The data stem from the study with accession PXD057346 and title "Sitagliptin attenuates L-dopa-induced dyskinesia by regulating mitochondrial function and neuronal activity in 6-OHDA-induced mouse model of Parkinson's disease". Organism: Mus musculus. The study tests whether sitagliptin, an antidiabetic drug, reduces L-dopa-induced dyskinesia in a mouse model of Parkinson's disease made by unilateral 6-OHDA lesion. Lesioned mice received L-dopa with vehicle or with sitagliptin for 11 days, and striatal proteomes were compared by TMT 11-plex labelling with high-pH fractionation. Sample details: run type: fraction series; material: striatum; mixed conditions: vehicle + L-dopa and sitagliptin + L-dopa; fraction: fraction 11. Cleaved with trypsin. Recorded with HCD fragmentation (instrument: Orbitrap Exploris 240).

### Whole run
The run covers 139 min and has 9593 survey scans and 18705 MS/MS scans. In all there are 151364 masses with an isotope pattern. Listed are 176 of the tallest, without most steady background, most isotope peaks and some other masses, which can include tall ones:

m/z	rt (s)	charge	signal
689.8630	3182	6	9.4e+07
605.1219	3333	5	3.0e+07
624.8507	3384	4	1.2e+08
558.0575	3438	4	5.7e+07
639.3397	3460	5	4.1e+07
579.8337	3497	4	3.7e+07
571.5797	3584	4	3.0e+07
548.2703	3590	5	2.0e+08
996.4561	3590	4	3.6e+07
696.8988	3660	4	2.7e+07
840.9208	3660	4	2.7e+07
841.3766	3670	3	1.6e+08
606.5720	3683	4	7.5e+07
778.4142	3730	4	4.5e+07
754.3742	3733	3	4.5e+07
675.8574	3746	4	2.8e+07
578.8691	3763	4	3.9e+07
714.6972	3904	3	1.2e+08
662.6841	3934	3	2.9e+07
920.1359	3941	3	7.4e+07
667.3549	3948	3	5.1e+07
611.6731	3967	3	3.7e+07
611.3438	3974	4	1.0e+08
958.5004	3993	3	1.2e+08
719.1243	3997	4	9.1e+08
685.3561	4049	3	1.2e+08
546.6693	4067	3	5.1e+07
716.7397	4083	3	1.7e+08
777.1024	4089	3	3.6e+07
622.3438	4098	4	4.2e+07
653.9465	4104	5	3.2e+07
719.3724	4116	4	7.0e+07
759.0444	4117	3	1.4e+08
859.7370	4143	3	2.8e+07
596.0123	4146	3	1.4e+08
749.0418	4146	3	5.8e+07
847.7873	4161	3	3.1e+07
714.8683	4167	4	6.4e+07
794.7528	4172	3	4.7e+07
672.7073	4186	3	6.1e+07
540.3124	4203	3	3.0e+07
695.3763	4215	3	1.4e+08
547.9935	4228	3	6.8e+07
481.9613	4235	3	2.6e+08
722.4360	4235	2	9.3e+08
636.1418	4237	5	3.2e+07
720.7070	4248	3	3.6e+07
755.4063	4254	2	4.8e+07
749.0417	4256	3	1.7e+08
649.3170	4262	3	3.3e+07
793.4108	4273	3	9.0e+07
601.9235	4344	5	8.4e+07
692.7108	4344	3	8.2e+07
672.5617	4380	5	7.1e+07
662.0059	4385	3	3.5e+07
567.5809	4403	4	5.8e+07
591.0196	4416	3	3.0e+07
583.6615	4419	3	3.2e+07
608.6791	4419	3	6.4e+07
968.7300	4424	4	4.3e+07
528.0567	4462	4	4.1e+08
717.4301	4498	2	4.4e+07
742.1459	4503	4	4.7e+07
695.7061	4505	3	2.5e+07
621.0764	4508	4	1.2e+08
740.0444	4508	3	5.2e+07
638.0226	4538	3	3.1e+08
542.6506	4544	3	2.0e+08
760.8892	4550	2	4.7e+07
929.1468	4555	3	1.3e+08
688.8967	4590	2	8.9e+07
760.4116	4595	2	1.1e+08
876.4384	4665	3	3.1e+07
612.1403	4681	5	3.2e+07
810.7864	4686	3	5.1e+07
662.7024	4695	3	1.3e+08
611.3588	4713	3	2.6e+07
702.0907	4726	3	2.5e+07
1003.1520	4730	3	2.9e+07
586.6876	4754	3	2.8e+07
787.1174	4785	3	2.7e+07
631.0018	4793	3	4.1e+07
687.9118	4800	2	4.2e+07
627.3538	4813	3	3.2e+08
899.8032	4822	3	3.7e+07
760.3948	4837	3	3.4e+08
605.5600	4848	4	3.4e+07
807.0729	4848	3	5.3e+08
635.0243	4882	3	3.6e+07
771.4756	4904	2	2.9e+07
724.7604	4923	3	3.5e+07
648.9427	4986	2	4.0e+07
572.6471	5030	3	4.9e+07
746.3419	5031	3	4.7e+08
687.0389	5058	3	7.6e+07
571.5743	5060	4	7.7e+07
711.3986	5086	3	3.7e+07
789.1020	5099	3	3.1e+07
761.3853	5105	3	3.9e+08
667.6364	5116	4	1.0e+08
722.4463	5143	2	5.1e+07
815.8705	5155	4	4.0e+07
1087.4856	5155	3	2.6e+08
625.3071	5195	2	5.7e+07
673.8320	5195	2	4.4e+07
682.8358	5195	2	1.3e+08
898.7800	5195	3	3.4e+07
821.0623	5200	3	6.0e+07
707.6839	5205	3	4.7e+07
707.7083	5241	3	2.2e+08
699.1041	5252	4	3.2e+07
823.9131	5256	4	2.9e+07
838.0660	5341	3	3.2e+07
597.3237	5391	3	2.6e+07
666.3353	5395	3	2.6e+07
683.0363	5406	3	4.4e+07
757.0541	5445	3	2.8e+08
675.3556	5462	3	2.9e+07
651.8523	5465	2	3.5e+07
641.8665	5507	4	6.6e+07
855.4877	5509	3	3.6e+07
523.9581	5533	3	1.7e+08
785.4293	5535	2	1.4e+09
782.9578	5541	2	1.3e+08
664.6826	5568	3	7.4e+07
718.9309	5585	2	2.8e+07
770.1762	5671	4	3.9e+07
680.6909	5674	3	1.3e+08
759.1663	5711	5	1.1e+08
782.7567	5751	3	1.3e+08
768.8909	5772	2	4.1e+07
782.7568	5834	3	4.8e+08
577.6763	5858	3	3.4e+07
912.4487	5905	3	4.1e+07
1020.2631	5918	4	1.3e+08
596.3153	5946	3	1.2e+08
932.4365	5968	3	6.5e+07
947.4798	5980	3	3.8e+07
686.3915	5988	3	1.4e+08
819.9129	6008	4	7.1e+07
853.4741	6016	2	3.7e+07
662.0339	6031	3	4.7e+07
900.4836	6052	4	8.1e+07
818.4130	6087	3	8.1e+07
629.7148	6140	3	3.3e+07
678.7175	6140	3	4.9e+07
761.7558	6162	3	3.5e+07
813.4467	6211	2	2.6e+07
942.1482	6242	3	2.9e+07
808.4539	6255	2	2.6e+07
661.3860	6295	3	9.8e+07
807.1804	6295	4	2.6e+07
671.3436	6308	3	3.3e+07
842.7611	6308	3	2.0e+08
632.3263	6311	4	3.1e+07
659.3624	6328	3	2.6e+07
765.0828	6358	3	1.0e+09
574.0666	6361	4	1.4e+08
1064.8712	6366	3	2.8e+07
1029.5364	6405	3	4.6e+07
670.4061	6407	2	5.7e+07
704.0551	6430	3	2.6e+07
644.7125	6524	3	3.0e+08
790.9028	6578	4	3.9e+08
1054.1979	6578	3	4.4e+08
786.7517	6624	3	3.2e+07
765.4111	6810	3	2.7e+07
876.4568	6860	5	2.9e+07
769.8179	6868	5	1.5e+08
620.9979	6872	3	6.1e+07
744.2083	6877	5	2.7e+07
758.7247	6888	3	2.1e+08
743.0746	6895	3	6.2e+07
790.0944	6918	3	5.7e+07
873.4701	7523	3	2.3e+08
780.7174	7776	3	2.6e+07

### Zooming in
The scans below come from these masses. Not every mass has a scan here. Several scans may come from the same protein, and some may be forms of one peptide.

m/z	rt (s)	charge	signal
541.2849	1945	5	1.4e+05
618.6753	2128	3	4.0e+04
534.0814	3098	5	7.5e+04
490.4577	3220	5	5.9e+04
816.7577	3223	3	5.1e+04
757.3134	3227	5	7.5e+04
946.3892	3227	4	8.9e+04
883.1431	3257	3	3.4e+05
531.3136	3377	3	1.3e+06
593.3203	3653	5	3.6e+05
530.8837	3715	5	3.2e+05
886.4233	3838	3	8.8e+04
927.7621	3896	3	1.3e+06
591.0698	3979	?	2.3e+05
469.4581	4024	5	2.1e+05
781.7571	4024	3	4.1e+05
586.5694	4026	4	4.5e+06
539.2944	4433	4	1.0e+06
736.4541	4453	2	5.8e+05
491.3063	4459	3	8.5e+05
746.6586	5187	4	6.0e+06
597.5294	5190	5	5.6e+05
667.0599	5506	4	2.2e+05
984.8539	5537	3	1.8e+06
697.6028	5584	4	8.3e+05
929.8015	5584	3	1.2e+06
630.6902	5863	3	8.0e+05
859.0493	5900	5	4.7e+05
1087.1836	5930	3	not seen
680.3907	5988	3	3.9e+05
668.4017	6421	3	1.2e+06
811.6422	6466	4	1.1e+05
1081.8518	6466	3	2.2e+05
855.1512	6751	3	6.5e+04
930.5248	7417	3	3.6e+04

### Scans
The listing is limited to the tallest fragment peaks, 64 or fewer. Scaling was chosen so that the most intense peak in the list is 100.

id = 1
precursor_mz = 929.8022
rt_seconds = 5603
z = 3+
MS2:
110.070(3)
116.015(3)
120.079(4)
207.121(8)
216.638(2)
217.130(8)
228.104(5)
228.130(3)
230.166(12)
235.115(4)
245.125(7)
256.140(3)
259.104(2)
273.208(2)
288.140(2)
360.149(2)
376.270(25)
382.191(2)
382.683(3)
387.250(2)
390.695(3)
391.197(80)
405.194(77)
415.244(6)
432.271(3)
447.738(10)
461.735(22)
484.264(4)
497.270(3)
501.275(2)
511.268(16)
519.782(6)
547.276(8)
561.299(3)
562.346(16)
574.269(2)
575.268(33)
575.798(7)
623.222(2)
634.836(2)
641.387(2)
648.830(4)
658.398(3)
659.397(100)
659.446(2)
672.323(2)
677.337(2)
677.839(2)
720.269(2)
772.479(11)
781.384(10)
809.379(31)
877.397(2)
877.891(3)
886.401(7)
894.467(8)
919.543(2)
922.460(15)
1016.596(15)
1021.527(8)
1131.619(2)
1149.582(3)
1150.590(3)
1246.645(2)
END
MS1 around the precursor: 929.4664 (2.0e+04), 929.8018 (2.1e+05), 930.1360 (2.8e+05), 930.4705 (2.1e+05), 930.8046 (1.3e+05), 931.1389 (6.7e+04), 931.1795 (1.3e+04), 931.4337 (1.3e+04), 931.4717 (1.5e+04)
Proposed peptide: [+229.1629]-ANC[+57.0215]PHIVQFGSTDDPFLPWK[+229.1629] (prob. 99%)
Ion assignments: 376.270 y1, 562.346 y2, 659.397 y3, 772.479 y4, 919.543 y5, 1016.596 y6, 1131.619 y7, 1246.645 y8, 415.244 b2, 575.268 b3, 672.323 b4, 809.379 b5, 405.194 b5++, 922.460 b6, 461.735 b6++, 1021.527 b7, 511.268 b7++, 1149.582 b8, 648.830 b9++, 677.337 b10++, 886.401 b14++, 641.387 y3-H2O, 877.397 b14-H2O++, 877.891 b14-NH3++, 273.208 a1, 387.250 a2, 547.276 a3, 781.384 a5, 894.467 a6, 207.121 int PH-CO, 217.130 int PF-CO, 228.130 int VQ, 235.115 int PH, 245.125 int PF, 360.149 int DPF, 110.070 immonium H, 120.079 immonium F, 230.166 whole tag, 677.839 b10++ 13C, 1150.590 b8 13C

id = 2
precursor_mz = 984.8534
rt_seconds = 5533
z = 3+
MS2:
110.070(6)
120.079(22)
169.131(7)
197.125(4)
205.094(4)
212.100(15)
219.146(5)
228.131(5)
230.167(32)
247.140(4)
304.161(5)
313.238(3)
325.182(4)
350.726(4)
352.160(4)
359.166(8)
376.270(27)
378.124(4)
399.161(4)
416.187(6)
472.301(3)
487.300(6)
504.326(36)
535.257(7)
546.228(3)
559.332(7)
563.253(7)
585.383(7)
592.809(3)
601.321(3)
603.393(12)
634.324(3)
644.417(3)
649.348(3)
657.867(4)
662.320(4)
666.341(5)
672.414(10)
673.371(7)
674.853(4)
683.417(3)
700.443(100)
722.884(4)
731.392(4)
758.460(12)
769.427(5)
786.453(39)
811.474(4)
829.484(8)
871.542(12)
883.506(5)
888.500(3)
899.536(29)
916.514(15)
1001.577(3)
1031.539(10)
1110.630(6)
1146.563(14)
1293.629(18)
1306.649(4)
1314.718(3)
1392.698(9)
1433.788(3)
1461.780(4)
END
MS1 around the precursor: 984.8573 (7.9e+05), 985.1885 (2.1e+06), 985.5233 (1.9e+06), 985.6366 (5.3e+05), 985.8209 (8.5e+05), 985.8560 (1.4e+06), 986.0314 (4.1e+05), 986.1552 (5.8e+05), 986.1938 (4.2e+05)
Proposed peptide: not identified

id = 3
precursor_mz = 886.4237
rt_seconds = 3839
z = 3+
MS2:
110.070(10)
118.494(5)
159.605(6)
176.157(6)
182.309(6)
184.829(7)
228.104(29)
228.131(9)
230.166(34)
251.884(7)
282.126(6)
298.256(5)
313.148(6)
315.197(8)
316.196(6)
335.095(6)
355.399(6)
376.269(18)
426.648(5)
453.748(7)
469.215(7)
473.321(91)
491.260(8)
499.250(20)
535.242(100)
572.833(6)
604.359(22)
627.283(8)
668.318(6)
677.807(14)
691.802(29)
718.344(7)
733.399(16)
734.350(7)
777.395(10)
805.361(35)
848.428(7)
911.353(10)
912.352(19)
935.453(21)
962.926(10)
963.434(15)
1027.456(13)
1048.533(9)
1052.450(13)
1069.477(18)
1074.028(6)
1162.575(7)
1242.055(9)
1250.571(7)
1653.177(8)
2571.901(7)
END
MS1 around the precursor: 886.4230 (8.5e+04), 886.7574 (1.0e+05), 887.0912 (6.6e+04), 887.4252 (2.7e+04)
Proposed peptide: [+229.1629]-SSSFRC[+57.0215]DPSEINISDEMPK[+229.1629] (prob. 99%)
Ion assignments: 376.269 y1, 473.321 y2, 604.359 y3, 733.399 y4, 848.428 y5, 935.453 y6, 1048.533 y7, 1162.575 y8, 491.260 b3, 1069.477 b7, 535.242 b7++, 627.283 b9++, 691.802 b10++, 805.361 b12++, 962.926 b15++, 1027.456 b16++, 777.395 b5-NH3, 469.215 b6-NH3++, 1052.450 b7-NH3, 228.131 int IN, 230.166 whole tag, 963.434 b15++ 13C

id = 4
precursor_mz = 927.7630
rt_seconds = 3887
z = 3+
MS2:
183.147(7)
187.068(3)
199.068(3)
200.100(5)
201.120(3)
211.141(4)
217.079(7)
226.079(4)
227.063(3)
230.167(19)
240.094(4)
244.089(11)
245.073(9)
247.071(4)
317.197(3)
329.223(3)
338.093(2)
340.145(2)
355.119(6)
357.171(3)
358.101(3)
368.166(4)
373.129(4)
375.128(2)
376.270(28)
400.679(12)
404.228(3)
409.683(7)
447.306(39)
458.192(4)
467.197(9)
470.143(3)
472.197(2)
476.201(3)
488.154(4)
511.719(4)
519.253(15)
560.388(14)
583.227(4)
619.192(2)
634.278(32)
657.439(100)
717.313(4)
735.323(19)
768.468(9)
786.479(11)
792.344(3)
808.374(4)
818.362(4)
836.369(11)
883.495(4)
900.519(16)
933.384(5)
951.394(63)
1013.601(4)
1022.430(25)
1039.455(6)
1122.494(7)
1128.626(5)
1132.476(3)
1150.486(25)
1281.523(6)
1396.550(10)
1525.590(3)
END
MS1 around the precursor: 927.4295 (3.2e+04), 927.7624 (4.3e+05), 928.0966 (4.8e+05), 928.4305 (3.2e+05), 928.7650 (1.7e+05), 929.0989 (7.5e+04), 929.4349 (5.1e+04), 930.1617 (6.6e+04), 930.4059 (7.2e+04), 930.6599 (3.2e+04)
Proposed peptide: [+229.1629]-SSDDTTDAQMDEQDLNEPLAK[+229.1629] (prob. 99%)
Ion assignments: 376.270 y1, 447.306 y2, 560.388 y3, 657.439 y4, 329.223 y4++, 786.479 y5, 900.519 y6, 1013.601 y7, 1128.626 y8, 317.197 b1, 404.228 b2, 519.253 b3, 634.278 b4, 735.323 b5, 836.369 b6, 951.394 b7, 1022.430 b8, 1150.486 b9, 1281.523 b10, 1396.550 b11, 1525.590 b12, 768.468 y5-H2O, 883.495 y6-NH3, 717.313 b5-H2O, 818.362 b6-H2O, 933.384 b7-H2O, 1132.476 b9-H2O, 808.374 a6, 1122.494 a9, 183.147 int PL-CO, 187.068 int DA, 199.068 int DT-H2O, 200.100 int AQ, 211.141 int PL, 217.079 int DT, 227.063 int DE-H2O, 244.089 int QD, 245.073 int DE, 247.071 int MD, 355.119 int DEQ-H2O, 357.171 int QDL, 373.129 int DEQ, 375.128 int QMD, 472.197 int DLNE, 488.154 int DEQD, 230.167 whole tag

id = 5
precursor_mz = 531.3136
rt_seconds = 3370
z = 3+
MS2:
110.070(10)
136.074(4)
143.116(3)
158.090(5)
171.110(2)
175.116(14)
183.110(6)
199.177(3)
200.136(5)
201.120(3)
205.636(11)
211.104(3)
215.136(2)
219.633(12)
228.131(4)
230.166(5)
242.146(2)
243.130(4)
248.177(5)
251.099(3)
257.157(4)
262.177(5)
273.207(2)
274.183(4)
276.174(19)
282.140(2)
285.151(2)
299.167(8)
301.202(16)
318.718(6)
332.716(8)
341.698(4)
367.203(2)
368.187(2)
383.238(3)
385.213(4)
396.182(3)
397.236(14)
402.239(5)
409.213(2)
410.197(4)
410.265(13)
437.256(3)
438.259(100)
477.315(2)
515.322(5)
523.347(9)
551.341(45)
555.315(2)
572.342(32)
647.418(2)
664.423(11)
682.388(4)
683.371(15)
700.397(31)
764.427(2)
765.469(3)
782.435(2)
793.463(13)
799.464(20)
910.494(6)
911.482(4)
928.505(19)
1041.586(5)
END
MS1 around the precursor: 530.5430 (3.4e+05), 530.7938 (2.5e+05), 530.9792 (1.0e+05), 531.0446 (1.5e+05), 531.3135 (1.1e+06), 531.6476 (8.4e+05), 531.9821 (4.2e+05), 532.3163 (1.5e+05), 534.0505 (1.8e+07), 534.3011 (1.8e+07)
Proposed peptide: [+229.1629]-AHLLEVQGLQVR (prob. 99%)
Ion assignments: 175.116 y1, 274.183 y2, 402.239 y3, 515.322 y4, 572.342 y5, 700.397 y6, 799.464 y7, 928.505 y8, 1041.586 y9, 301.202 b1, 438.259 b2, 219.633 b2++, 551.341 b3, 276.174 b3++, 664.423 b4, 332.716 b4++, 793.463 b5, 397.236 b5++, 158.090 y1-NH3, 257.157 y2-NH3, 385.213 y3-NH3, 555.315 y5-NH3, 683.371 y6-NH3, 782.435 y7-NH3, 910.494 y8-H2O, 911.482 y8-NH3, 273.207 a1, 410.265 a2, 523.347 a3, 765.469 a5, 143.116 int GL-CO, 171.110 int GL, 200.136 int VQ-CO, 215.136 int LE-CO, 228.131 int VQ, 242.146 int LQ, 243.130 int LE, 285.151 int VQG, 299.167 int QGL, 110.070 immonium H, 230.166 whole tag

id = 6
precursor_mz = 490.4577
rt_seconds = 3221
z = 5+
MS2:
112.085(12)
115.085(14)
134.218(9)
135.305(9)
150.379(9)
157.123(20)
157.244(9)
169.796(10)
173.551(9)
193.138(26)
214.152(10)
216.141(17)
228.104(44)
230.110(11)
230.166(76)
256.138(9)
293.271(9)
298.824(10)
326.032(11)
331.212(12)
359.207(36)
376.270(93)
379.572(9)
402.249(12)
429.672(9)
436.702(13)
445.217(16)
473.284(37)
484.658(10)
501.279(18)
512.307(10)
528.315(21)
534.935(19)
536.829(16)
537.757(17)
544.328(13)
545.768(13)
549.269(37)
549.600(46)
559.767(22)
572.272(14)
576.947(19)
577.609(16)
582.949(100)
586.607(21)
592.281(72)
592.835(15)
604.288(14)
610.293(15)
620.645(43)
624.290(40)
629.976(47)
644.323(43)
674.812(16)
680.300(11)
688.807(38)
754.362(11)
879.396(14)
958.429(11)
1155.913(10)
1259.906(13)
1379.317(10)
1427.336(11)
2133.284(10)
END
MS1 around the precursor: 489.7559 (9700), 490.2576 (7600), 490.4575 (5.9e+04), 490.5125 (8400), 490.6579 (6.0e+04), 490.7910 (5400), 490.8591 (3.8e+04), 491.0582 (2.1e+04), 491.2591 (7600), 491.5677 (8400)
Proposed peptide: [+229.1629]-EMNERTQEELRELANK[+229.1629] (prob. 99%)
Ion assignments: 376.270 y1, 536.829 y7++, 359.207 b1, 604.288 b3, 445.217 b5++, 559.767 b7++, 624.290 b8++, 688.807 b9++, 549.269 b11+++, 592.281 b12+++, 629.976 b13+++, 473.284 y2-NH3, 528.315 y7-NH3++, 592.835 y8-NH3++, 436.702 b5-NH3++, 680.300 b9-NH3++, 331.212 a1, 512.307 int LREL, 112.085 immonium R-NH3, 230.166 whole tag, 549.600 b11+++ 13C

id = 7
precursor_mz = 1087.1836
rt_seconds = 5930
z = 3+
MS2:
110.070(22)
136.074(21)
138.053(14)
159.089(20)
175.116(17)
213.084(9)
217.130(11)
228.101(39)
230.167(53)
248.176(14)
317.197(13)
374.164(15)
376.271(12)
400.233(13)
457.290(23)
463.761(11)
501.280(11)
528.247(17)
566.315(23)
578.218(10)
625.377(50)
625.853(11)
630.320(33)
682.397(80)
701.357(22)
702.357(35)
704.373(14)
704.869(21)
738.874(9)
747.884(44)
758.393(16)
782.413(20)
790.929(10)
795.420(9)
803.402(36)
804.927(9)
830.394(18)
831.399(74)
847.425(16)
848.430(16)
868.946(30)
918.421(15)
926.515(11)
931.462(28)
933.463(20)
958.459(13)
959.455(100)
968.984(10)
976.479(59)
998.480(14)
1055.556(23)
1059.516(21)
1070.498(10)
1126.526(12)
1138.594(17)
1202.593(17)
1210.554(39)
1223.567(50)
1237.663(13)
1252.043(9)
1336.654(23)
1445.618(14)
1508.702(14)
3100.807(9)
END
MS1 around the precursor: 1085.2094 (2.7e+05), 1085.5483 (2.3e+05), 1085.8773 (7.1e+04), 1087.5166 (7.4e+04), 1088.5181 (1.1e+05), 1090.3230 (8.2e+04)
Proposed peptide: [+229.1629]-GLGPAGPFEM[+15.9949]VYWTGDIPAHDVWQQSR (prob. 99%)
Ion assignments: 175.116 y1, 803.402 y6, 918.421 y7, 528.247 y8++, 1126.526 y9, 1223.567 y10, 1336.654 y11, 1508.702 y13, 457.290 b3, 625.377 b5, 682.397 b6, 926.515 b8, 1055.556 b9, 1202.593 b10, 1138.594 b10-CH4SO, 1237.663 b11-CH4SO, 374.164 int PFE, 110.070 immonium H, 136.074 immonium Y, 159.089 immonium W, 230.167 whole tag

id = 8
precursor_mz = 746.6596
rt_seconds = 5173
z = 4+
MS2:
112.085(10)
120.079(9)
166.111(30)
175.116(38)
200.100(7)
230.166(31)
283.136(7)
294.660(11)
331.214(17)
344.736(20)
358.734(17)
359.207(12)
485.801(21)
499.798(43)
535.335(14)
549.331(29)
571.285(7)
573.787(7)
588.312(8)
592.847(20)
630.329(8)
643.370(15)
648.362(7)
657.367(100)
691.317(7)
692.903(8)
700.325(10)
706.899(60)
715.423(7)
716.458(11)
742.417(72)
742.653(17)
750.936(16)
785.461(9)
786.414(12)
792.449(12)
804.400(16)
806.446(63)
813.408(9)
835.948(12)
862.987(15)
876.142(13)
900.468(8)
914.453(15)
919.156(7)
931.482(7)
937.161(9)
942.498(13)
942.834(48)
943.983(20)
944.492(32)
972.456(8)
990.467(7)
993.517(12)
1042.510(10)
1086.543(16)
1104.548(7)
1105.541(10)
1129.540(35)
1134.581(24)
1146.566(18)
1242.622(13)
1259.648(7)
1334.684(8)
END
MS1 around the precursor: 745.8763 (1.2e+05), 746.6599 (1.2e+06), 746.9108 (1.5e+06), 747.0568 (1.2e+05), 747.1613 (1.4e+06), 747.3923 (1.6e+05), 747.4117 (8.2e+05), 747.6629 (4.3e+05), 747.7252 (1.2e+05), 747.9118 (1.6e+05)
Proposed peptide: [+229.1629]-EK[+229.1629]PGQVSEVAQLISQTLEQERR (prob. 99%)
Ion assignments: 175.116 y1, 331.214 y2, 166.111 y2++, 588.312 y4, 294.660 y4++, 931.482 y7, 1146.566 y9, 573.787 y9++, 1259.648 y10, 630.329 y10++, 786.414 y13++, 835.948 y14++, 900.468 y15++, 943.983 y16++, 993.517 y17++, 1134.581 y20++, 359.207 b1, 716.458 b2, 358.734 b2++, 499.798 b5++, 549.331 b6++, 592.847 b7++, 657.367 b8++, 706.899 b9++, 742.417 b10++, 806.446 b11++, 862.987 b12++, 571.285 y4-NH3, 700.325 y5-NH3, 813.408 y6-NH3, 914.453 y7-NH3, 1042.510 y8-NH3, 1129.540 y9-NH3, 1242.622 y10-NH3, 648.362 b8-H2O++, 200.100 int AQ, 283.136 int PGQ, 112.085 immonium R-NH3, 230.166 whole tag, 944.492 y16++ 13C

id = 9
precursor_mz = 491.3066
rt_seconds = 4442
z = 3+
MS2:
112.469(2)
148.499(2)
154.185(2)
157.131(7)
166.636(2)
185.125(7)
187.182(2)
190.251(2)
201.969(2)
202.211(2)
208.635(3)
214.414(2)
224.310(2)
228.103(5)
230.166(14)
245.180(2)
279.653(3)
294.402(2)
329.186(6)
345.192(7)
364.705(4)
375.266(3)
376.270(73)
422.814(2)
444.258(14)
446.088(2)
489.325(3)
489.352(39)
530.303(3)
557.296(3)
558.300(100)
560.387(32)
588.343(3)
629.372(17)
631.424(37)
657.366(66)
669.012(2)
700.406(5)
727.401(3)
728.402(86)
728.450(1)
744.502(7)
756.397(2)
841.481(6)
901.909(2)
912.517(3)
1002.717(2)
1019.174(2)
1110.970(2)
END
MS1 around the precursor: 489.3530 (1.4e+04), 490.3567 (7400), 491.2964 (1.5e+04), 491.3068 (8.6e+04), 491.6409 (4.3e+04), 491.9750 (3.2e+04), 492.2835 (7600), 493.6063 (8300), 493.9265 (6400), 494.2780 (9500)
Proposed peptide: [+229.1629]-DVNVAIAAIK[+229.1629] (prob. 99%)
Ion assignments: 376.270 y1, 489.352 y2, 245.180 y2++, 560.387 y3, 631.424 y4, 744.502 y5, 345.192 b1, 444.258 b2, 558.300 b3, 657.366 b4, 728.402 b5, 841.481 b6, 912.517 b7, 530.303 a3, 629.372 a4, 700.406 a5, 157.131 int AI-CO, 185.125 int AI, 230.166 whole tag

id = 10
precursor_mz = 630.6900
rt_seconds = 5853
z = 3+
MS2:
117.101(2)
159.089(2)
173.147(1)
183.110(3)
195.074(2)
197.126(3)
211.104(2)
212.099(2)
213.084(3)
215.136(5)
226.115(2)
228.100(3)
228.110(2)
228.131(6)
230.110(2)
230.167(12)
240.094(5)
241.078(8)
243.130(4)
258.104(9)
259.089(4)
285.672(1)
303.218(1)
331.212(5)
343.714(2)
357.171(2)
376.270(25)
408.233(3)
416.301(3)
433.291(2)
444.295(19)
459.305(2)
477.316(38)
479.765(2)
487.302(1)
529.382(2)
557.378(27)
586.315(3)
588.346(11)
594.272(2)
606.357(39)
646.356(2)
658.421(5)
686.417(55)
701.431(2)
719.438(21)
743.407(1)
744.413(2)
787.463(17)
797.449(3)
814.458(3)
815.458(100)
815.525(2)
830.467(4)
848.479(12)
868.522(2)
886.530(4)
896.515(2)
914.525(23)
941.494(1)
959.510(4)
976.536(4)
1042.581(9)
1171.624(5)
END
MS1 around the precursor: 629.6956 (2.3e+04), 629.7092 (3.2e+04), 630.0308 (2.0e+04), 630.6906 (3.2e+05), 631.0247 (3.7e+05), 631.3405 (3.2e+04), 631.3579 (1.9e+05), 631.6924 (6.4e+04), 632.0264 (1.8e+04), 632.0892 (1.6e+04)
Proposed peptide: [+229.1629]-TLLEEVQELETK[+229.1629] (prob. 99%)
Ion assignments: 376.270 y1, 477.316 y2, 606.357 y3, 719.438 y4, 848.479 y5, 976.536 y6, 331.212 b1, 444.295 b2, 557.378 b3, 686.417 b4, 815.458 b5, 914.525 b6, 1042.581 b7, 1171.624 b8, 459.305 y2-H2O, 588.346 y3-H2O, 701.431 y4-H2O, 830.467 y5-H2O, 959.510 y6-NH3, 479.765 y6-H2O++, 797.449 b5-H2O, 896.515 b6-H2O, 303.218 a1, 416.301 a2, 529.382 a3, 658.421 a4, 787.463 a5, 886.530 a6, 215.136 int LE-CO, 228.131 int VQ, 230.110 int QE-CO, 240.094 int QE-H2O, 241.078 int EE-H2O, 243.130 int LE, 258.104 int QE, 259.089 int EE, 357.171 int EVQ, 230.167 whole tag

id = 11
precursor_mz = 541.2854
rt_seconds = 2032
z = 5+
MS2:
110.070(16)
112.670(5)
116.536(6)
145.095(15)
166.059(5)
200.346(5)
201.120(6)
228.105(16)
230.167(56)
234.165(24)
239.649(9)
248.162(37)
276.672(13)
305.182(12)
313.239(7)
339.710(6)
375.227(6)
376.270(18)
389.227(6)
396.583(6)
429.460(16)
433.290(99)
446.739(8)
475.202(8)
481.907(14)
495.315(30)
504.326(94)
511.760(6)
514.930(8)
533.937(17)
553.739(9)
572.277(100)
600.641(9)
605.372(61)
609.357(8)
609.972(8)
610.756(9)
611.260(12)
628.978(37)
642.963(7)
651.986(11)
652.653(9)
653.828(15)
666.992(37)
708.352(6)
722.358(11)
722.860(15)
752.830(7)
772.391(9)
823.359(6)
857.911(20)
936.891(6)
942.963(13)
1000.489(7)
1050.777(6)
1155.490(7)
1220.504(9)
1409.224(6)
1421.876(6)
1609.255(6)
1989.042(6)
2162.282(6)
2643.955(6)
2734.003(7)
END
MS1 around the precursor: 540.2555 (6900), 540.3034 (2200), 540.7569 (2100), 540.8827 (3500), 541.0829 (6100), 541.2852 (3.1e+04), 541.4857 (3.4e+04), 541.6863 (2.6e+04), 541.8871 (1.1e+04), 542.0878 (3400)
Proposed peptide: [+229.1629]-KHGGPADEERHVGDLGNVTAGK[+229.1629] (prob. 55%); K[+229.1629]HGGPADEERHVGDLGNVTAGK[+229.1629] (prob. 45%)
The fragments leave the site open.
Ion assignments, taking the likeliest candidate: 376.270 y1, 433.290 y2, 504.326 y3, 605.372 y4, 495.315 b2, 248.162 b2++, 276.672 b3++, 609.357 b4, 305.182 b4++, 389.227 b6++, 446.739 b7++, 653.828 b10++, 722.358 b11++, 481.907 b11+++, 514.930 b12+++, 533.937 b13+++, 857.911 b14++, 572.277 b14+++, 609.972 b15+++, 942.963 b16++, 628.978 b16+++, 666.992 b17+++, 239.649 b2-NH3++, 201.120 int VT, 110.070 immonium H, 230.167 whole tag, 722.860 b11++ 13C

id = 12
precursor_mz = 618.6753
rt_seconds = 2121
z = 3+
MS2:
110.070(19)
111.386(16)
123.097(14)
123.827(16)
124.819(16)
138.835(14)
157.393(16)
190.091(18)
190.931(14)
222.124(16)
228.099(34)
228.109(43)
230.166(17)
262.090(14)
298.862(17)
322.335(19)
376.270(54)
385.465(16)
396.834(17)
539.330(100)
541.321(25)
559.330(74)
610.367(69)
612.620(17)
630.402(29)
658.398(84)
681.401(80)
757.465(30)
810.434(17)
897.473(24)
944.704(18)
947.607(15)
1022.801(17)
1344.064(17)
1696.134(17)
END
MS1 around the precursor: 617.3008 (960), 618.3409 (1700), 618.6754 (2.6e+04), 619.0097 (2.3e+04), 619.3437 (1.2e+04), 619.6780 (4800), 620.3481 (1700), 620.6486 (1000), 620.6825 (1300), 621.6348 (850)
Proposed peptide: K[+229.1629]NSVVEASEAAYK[+229.1629] (prob. 95%)
Ion assignments: 376.270 y1, 539.330 y2, 610.367 y3, 681.401 y4, 897.473 y6, 559.330 b3, 658.398 b4, 757.465 b5, 541.321 b3-H2O, 630.402 a4, 230.166 whole tag

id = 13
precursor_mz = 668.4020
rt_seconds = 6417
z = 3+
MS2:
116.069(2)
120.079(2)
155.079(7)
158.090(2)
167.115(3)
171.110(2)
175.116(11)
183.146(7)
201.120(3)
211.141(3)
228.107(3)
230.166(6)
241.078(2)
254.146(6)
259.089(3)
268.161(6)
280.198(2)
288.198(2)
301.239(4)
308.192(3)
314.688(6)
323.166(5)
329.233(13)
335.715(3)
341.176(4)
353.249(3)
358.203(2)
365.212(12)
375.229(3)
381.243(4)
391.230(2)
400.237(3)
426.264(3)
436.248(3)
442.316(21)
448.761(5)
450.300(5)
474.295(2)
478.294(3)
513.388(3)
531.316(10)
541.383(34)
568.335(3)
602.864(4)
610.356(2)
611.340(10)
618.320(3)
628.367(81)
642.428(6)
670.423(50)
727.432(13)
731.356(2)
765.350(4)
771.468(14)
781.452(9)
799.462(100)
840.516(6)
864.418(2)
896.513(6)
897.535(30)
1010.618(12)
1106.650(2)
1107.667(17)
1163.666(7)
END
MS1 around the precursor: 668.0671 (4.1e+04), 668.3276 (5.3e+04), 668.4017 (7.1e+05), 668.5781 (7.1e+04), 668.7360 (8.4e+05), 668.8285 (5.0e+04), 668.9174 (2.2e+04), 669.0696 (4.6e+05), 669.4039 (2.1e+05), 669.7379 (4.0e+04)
Proposed peptide: [+229.1629]-VLVEEPPLGLVPGVSIR (prob. 99%)
Ion assignments: 175.116 y1, 288.198 y2, 375.229 y3, 474.295 y4, 531.316 y5, 628.367 y6, 314.688 y6++, 727.432 y7, 840.516 y8, 897.535 y9, 1010.618 y10, 1107.667 y11, 602.864 y12++, 329.233 b1, 442.316 b2, 541.383 b3, 670.423 b4, 799.462 b5, 896.513 b6, 1106.650 b8, 1163.666 b9, 158.090 y1-NH3, 358.203 y3-NH3, 610.356 y6-H2O, 611.340 y6-NH3, 301.239 a1, 513.388 a3, 642.428 a4, 771.468 a5, 155.079 int PG, 171.110 int LG, 183.146 int PL-CO, 201.120 int SI, 211.141 int PL, 241.078 int EE-H2O, 254.146 int VPG, 259.089 int EE, 268.161 int PLG, 308.192 int PPL, 341.176 int PGVS, 365.212 int PPLG, 381.243 int PLGL, 478.294 int PPLGL, 230.166 whole tag
Likely co-fragmented peptide: [+229.1629]-TASEM[+15.9949]VLADDNFSTIVAAVEEGR/4 at m/z 668.33, with 618.320 b4, 731.356 y7, 765.350 b5, 864.418 b6

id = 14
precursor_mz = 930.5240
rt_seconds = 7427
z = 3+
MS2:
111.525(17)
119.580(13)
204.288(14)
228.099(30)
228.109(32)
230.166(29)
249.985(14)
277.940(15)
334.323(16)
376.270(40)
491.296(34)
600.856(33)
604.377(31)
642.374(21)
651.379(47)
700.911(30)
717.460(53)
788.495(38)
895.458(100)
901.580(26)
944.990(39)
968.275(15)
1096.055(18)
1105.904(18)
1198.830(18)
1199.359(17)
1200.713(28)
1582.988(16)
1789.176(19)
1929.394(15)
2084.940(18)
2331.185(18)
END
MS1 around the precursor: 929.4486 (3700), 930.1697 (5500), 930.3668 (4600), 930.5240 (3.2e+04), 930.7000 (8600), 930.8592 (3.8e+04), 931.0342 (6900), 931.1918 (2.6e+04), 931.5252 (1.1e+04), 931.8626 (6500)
Proposed peptide: [+229.1629]-IEK[+229.1629]ELETVC[+57.0215]NDVLALLDK[+229.1629] (prob. 99%)
Ion assignments: 376.270 y1, 491.296 y2, 604.377 y3, 717.460 y4, 788.495 y5, 901.580 y6, 1200.713 b6, 600.856 b6++, 651.379 b7++, 700.911 b8++, 895.458 b11++, 944.990 b12++, 642.374 b7-H2O++, 230.166 whole tag

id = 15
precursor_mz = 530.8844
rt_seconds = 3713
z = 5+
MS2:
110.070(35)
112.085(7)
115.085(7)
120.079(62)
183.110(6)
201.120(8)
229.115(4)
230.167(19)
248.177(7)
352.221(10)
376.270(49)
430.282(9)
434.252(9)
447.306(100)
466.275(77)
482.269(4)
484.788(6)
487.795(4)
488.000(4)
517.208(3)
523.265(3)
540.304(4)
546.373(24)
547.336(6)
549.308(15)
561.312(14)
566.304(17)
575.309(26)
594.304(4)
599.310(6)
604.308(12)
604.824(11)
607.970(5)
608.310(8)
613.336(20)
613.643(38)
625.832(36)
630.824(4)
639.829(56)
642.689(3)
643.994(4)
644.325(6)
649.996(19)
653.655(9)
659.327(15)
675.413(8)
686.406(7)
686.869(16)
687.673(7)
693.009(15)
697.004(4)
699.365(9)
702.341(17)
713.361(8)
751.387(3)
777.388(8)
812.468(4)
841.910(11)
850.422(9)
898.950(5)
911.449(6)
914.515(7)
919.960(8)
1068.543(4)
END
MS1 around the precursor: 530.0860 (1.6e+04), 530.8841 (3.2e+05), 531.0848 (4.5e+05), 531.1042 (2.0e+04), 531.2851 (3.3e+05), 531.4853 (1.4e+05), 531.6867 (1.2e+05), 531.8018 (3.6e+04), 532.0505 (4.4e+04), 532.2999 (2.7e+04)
Proposed peptide: [+229.1629]-GFIRLDMSEFQERHEVAK[+229.1629] (prob. 99%)
Ion assignments: 376.270 y1, 447.306 y2, 546.373 y3, 675.413 y4, 812.468 y5, 484.788 y6++, 549.308 y7++, 613.336 y8++, 686.869 y9++, 751.387 y10++, 434.252 b2, 547.336 b3, 352.221 b4++, 466.275 b6++, 575.309 b8++, 639.829 b9++, 713.361 b10++, 777.388 b11++, 841.910 b12++, 919.960 b13++, 613.643 b13+++, 659.327 b14+++, 702.341 b15+++, 430.282 y2-NH3, 540.304 y7-H2O++, 604.824 y8-NH3++, 686.406 b4-NH3, 914.515 b6-NH3, 566.304 b8-H2O++, 630.824 b9-H2O++, 911.449 b13-NH3++, 201.120 int LD-CO, 229.115 int LD, 110.070 immonium H, 112.085 immonium R-NH3, 120.079 immonium F, 230.167 whole tag

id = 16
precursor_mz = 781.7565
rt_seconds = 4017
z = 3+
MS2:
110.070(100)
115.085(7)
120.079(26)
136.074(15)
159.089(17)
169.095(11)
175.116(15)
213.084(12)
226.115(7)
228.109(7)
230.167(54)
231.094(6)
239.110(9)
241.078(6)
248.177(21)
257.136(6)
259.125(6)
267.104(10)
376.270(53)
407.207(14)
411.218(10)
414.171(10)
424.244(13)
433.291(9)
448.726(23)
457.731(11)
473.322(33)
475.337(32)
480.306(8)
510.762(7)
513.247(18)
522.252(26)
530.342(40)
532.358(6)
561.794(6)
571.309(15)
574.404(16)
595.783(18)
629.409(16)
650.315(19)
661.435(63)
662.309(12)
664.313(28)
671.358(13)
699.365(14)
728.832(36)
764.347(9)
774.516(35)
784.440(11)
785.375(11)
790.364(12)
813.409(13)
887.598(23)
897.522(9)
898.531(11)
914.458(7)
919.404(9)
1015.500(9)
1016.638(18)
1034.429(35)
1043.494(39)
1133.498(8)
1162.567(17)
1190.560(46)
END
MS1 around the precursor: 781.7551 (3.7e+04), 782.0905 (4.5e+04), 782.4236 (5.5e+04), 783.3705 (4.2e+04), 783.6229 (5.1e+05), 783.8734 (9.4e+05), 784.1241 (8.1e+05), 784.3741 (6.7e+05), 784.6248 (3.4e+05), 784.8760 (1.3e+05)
Proposed peptide: [+229.1629]-GHFQNTEFHELISVVK[+229.1629] (prob. 99%)
Ion assignments: 376.270 y1, 475.337 y2, 574.404 y3, 661.435 y4, 774.516 y5, 887.598 y6, 1016.638 y7, 424.244 b2, 571.309 b3, 699.365 b4, 813.409 b5, 407.207 b5++, 914.458 b6, 457.731 b6++, 1043.494 b7, 522.252 b7++, 1190.560 b8, 595.783 b8++, 664.313 b9++, 728.832 b10++, 785.375 b11++, 448.726 b6-H2O++, 513.247 b7-H2O++, 1015.500 a7, 1162.567 a8, 213.084 int TE-H2O, 231.094 int TE, 239.110 int HE-CO, 267.104 int HE, 414.171 int EFH, 110.070 immonium H, 120.079 immonium F, 230.167 whole tag

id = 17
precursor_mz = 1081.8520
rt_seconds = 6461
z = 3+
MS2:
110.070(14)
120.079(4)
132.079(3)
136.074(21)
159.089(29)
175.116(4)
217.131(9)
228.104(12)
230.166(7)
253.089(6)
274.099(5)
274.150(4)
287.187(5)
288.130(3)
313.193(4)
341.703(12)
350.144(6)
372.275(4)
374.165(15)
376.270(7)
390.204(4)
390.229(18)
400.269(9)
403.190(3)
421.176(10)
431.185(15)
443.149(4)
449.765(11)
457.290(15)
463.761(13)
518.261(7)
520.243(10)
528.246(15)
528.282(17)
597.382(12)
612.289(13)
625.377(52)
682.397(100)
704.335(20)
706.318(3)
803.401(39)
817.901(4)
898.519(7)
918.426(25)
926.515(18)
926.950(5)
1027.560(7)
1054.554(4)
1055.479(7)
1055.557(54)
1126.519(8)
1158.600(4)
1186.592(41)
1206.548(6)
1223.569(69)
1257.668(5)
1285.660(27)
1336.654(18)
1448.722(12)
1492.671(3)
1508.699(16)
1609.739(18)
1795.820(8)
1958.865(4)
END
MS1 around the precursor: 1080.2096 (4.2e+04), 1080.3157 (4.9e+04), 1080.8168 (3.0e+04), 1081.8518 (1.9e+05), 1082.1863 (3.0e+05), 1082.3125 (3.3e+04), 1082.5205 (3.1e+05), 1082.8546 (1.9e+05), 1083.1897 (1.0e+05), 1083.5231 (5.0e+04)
Relative to scan 7, the neutral mass is about 15.99 Da lighter. Shared peaks include that scan's y1, y6, y7, y8++, y9, y10, y11 and y13. Shifted by that mass: that scan's b10 to 1186.592.
Proposed peptide: [+229.1629]-GLGPAGPFEMVYWTGDIPAHDVWQQSR (prob. 99%)
Ion assignments: 175.116 y1, 390.204 y3, 518.261 y4, 704.335 y5, 803.401 y6, 918.426 y7, 1055.479 y8, 528.246 y8++, 1126.519 y9, 1223.569 y10, 612.289 y10++, 1336.654 y11, 1508.699 y13, 1609.739 y14, 1795.820 y15, 1958.865 y16, 287.187 b1, 400.269 b2, 457.290 b3, 625.377 b5, 682.397 b6, 926.515 b8, 1055.557 b9, 1186.592 b10, 1285.660 b11, 1448.722 b12, 1206.548 y10-NH3, 372.275 a2, 597.382 a5, 898.519 a8, 1027.560 a9, 1158.600 a10, 1257.668 a11, 253.089 int HD, 274.099 int TGD, 288.130 int WT, 350.144 int YW, 374.165 int PFE, 421.176 int PAHD, 431.185 int GPFE, 520.243 int PAHDV, 706.318 int PAHDVW, 110.070 immonium H, 120.079 immonium F, 136.074 immonium Y, 159.089 immonium W, 230.166 whole tag

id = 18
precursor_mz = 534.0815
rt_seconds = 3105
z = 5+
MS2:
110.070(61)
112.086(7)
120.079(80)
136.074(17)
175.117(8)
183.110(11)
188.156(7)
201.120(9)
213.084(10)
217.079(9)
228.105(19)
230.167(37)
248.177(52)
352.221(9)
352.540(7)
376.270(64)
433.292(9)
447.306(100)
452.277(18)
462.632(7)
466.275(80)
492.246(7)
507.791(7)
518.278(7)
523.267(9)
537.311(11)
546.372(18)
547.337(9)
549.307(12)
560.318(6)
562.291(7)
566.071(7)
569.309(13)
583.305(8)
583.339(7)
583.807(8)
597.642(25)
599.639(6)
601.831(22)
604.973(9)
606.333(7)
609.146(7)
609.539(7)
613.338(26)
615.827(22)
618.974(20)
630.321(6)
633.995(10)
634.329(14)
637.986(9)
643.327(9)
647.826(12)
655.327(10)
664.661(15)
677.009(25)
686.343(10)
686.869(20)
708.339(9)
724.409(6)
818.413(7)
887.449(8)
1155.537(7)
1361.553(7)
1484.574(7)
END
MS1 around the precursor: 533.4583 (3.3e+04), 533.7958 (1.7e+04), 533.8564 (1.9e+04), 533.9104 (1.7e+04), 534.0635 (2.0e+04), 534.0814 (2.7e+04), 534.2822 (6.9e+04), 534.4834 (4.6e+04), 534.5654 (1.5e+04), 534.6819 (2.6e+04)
Against scan 15, this peptide measures about 15.99 Da heavier. The peaks in common include scan 15's b4++, b6++, y1, y2, y3, y7++, y8++ and y9++. Shifted by that mass, divided by the ion's charge: scan 15's b8++ to 583.305, b9++ to 647.826, b13+++ to 618.974, b14+++ to 664.661.
Proposed peptide: [+229.1629]-GFIRLDM[+15.9949]SEFQERHEVAK[+229.1629] (prob. 99%)
Ion assignments: 376.270 y1, 447.306 y2, 546.372 y3, 549.307 y7++, 613.338 y8++, 686.869 y9++, 547.337 b3, 352.221 b4++, 466.275 b6++, 583.305 b8++, 647.826 b9++, 618.974 b13+++, 664.661 b14+++, 217.079 int SE, 110.070 immonium H, 112.086 immonium R-NH3, 120.079 immonium F, 230.167 whole tag, 583.807 b8++ 13C

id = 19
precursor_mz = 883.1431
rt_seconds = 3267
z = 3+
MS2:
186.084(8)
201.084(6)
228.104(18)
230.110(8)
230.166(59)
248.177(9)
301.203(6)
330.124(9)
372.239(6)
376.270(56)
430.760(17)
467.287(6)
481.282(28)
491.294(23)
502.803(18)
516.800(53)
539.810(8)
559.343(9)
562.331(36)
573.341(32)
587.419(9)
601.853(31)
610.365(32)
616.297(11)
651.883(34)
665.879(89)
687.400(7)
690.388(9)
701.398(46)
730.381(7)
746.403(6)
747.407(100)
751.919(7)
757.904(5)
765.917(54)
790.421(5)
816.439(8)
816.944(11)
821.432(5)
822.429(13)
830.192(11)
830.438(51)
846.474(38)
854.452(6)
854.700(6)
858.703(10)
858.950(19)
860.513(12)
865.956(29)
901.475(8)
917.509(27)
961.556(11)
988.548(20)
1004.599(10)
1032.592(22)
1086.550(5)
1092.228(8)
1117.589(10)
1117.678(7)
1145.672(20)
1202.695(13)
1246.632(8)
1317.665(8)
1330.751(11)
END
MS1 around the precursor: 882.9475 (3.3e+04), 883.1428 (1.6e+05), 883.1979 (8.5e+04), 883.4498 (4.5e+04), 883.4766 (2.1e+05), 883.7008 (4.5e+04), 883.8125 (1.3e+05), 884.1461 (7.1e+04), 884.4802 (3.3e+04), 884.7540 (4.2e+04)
Proposed peptide: [+229.1629]-K[+229.1629]SGETALGQAEEAAVGQADK[+229.1629] (prob. 99%)
Ion assignments: 376.270 y1, 491.294 y2, 562.331 y3, 690.388 y4, 747.407 y5, 846.474 y6, 917.509 y7, 988.548 y8, 1117.589 y9, 1246.632 y10, 1317.665 y11, 587.419 b1, 860.513 b4, 430.760 b4++, 961.556 b5, 481.282 b5++, 1032.592 b6, 516.800 b6++, 1145.672 b7, 573.341 b7++, 1202.695 b8, 601.853 b8++, 1330.751 b9, 665.879 b9++, 701.398 b10++, 765.917 b11++, 830.438 b12++, 865.956 b13++, 901.475 b14++, 730.381 y5-NH3, 821.432 b12-H2O++, 1004.599 a6, 1117.678 a7, 186.084 int GQ, 201.084 int AE, 330.124 int AEE, 230.166 whole tag

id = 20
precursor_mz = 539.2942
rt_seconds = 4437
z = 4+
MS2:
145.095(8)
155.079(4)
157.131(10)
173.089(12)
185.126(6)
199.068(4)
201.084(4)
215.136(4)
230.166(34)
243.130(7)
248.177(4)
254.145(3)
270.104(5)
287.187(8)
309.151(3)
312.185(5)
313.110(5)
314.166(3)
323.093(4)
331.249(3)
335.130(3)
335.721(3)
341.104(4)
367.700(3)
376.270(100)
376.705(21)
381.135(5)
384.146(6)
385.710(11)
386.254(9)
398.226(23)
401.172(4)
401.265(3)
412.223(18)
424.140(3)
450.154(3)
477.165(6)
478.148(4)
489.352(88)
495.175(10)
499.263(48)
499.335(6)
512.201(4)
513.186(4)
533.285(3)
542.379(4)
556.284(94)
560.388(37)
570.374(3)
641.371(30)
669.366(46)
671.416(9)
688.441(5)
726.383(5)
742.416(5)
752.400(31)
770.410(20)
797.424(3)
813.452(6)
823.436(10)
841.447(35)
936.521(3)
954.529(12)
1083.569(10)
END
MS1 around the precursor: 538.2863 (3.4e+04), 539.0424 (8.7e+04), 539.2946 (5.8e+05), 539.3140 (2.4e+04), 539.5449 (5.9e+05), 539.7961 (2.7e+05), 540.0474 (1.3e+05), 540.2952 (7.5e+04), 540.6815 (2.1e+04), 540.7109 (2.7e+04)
Proposed peptide: unidentified

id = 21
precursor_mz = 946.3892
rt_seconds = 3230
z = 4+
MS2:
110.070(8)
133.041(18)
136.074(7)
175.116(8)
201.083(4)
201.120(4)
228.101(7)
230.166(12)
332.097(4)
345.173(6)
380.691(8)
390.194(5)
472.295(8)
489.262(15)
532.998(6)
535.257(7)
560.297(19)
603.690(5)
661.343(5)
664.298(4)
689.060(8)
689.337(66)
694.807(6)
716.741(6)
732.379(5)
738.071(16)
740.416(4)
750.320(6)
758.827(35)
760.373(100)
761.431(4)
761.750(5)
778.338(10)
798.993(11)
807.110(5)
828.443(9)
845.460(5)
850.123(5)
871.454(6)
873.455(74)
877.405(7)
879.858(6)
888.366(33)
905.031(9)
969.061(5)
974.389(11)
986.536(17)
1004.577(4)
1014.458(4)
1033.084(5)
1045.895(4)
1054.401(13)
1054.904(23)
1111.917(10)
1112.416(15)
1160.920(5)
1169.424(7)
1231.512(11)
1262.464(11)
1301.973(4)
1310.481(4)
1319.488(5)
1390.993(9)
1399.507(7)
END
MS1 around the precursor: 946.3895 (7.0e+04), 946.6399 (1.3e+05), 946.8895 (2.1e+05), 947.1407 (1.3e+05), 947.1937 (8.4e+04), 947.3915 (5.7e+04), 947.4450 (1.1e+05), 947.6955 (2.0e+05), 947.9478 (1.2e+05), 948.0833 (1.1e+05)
Proposed peptide: [+229.1629]-C[+57.0215]VAEALLC[+57.0215]NGQDDC[+57.0215]GDGSDERGC[+57.0215]HVNEC[+57.0215]LSR (prob. 99%)
Ion assignments: 175.116 y1, 535.257 y4, 664.298 y5, 778.338 y6, 877.405 y7, 1014.458 y8, 1231.512 y10, 758.827 y12++, 888.366 y15++, 974.389 y17++, 1054.401 y18++, 1111.917 y19++, 1169.424 y20++, 390.194 b1, 489.262 b2, 560.297 b3, 689.337 b4, 760.373 b5, 873.455 b6, 986.536 b7, 750.320 y12-NH3++, 879.858 y15-NH3++, 1045.895 y18-NH3++, 1160.920 y20-NH3++, 1310.481 y23-NH3++, 661.343 a4, 732.379 a5, 845.460 a6, 201.083 int AE, 201.120 int LS, 332.097 int C[+57.0215]NG, 110.070 immonium H, 133.041 immonium C(cam), 230.166 whole tag, 1054.904 y18++ 13C, 1112.416 y19++ 13C

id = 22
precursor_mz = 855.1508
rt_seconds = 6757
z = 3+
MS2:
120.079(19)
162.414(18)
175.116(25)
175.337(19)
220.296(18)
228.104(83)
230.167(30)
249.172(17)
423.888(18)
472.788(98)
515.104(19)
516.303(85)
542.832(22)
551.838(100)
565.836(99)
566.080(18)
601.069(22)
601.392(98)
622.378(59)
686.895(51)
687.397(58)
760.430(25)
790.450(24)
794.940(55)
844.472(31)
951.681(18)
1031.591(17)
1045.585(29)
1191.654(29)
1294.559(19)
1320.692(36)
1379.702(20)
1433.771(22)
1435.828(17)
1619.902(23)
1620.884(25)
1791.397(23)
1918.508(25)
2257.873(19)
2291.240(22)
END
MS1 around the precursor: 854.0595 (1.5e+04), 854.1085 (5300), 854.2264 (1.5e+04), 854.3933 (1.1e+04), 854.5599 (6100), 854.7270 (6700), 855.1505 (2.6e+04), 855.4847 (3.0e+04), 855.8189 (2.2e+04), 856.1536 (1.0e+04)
Proposed peptide: [+229.1629]-EK[+229.1629]LDSVIEFSIQDSLLIR (prob. 90%)
Ion assignments: 175.116 y1, 601.392 y5, 844.472 y7, 1191.654 y10, 1320.692 y11, 1433.771 y12, 472.788 b4++, 1031.591 b5, 516.303 b5++, 565.836 b6++, 622.378 b7++, 686.895 b8++, 760.430 b9++, 249.172 y4-NH3++, 794.940 b10-H2O++, 120.079 immonium F, 230.167 whole tag, 687.397 b8++ 13C

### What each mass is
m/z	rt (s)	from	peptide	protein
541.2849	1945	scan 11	[+229.1629]-KHGGPADEERHVGDLGNVTAGK[+229.1629] (site uncertain)	Sod1
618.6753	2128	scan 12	K[+229.1629]NSVVEASEAAYK[+229.1629]	Ywhah
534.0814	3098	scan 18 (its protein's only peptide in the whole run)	[+229.1629]-GFIRLDM[+15.9949]SEFQERHEVAK[+229.1629]	Clpb (rests on one peptide)
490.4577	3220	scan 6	[+229.1629]-EMNERTQEELRELANK[+229.1629]	Slmap
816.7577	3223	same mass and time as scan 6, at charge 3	[+229.1629]-EMNERTQEELRELANK[+229.1629]	Slmap
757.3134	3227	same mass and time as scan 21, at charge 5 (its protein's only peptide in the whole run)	[+229.1629]-C[+57.0215]VAEALLC[+57.0215]NGQDDC[+57.0215]GDGSDERGC[+57.0215]HVNEC[+57.0215]LSR	Lrp1 (rests on one peptide)
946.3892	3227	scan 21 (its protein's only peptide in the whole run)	[+229.1629]-C[+57.0215]VAEALLC[+57.0215]NGQDDC[+57.0215]GDGSDERGC[+57.0215]HVNEC[+57.0215]LSR	Lrp1 (rests on one peptide)
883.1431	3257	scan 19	[+229.1629]-K[+229.1629]SGETALGQAEEAAVGQADK[+229.1629]	Akap5
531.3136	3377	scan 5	[+229.1629]-AHLLEVQGLQVR	Ppp1r9a
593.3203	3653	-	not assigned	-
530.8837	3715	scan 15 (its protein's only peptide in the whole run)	[+229.1629]-GFIRLDMSEFQERHEVAK[+229.1629]	Clpb (rests on one peptide)
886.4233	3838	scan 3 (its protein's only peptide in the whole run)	[+229.1629]-SSSFRC[+57.0215]DPSEINISDEMPK[+229.1629]	Slc4a8 (rests on one peptide)
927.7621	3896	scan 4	[+229.1629]-SSDDTTDAQMDEQDLNEPLAK[+229.1629]	Slmap
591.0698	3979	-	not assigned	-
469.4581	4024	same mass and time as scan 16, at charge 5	[+229.1629]-GHFQNTEFHELISVVK[+229.1629]	Rbbp9
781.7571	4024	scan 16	[+229.1629]-GHFQNTEFHELISVVK[+229.1629]	Rbbp9
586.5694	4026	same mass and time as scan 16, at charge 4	[+229.1629]-GHFQNTEFHELISVVK[+229.1629]	Rbbp9
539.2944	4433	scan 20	not assigned	-
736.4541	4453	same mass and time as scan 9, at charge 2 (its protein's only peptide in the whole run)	[+229.1629]-DVNVAIAAIK[+229.1629]	Tuba8 (rests on one peptide)
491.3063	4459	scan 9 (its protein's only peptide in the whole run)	[+229.1629]-DVNVAIAAIK[+229.1629]	Tuba8 (rests on one peptide)
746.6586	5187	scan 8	[+229.1629]-EK[+229.1629]PGQVSEVAQLISQTLEQERR	Ppp1r9a
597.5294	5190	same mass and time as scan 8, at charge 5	[+229.1629]-EK[+229.1629]PGQVSEVAQLISQTLEQERR	Ppp1r9a
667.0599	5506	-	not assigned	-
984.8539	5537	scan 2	not assigned	-
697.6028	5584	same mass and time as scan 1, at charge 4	[+229.1629]-ANC[+57.0215]PHIVQFGSTDDPFLPWK[+229.1629]	Rbbp9
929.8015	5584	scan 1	[+229.1629]-ANC[+57.0215]PHIVQFGSTDDPFLPWK[+229.1629]	Rbbp9
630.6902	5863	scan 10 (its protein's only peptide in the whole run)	[+229.1629]-TLLEEVQELETK[+229.1629]	Atp8a2 (rests on one peptide)
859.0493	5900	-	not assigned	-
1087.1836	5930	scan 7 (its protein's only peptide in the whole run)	[+229.1629]-GLGPAGPFEM[+15.9949]VYWTGDIPAHDVWQQSR	Smpd1 (rests on one peptide)
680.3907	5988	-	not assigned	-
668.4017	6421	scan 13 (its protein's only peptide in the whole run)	[+229.1629]-VLVEEPPLGLVPGVSIR	Abca7 (rests on one peptide)
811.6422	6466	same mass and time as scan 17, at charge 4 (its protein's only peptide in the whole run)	[+229.1629]-GLGPAGPFEMVYWTGDIPAHDVWQQSR	Smpd1 (rests on one peptide)
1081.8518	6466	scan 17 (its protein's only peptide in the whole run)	[+229.1629]-GLGPAGPFEMVYWTGDIPAHDVWQQSR	Smpd1 (rests on one peptide)
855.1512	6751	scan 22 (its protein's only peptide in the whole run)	[+229.1629]-EK[+229.1629]LDSVIEFSIQDSLLIR	Ak2 (rests on one peptide)
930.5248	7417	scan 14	[+229.1629]-IEK[+229.1629]ELETVC[+57.0215]NDVLALLDK[+229.1629]	Ywhah

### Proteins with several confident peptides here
- Scans 1 and 16: 2 peptides of Serine hydrolase RBBP9 (Rbbp9, O88851). These scans cover residues 125-144 and 164-179 of its 186 residues.
- Scans 4 and 6: 2 peptides of Sarcolemmal membrane-associated protein (Slmap, Q3URD3). These scans cover residues 291-306 and 475-495 of its 845 residues.
- Scans 5 and 8: 2 peptides of Neurabin-1 (Ppp1r9a, H3BJD6). These scans cover residues 592-613 and 799-810 of its 1292 residues.
- Scans 12 and 14: 2 peptides of 14-3-3 protein eta (Ywhah, P68510). These scans cover residues 89-106 and 143-155 of its 246 residues.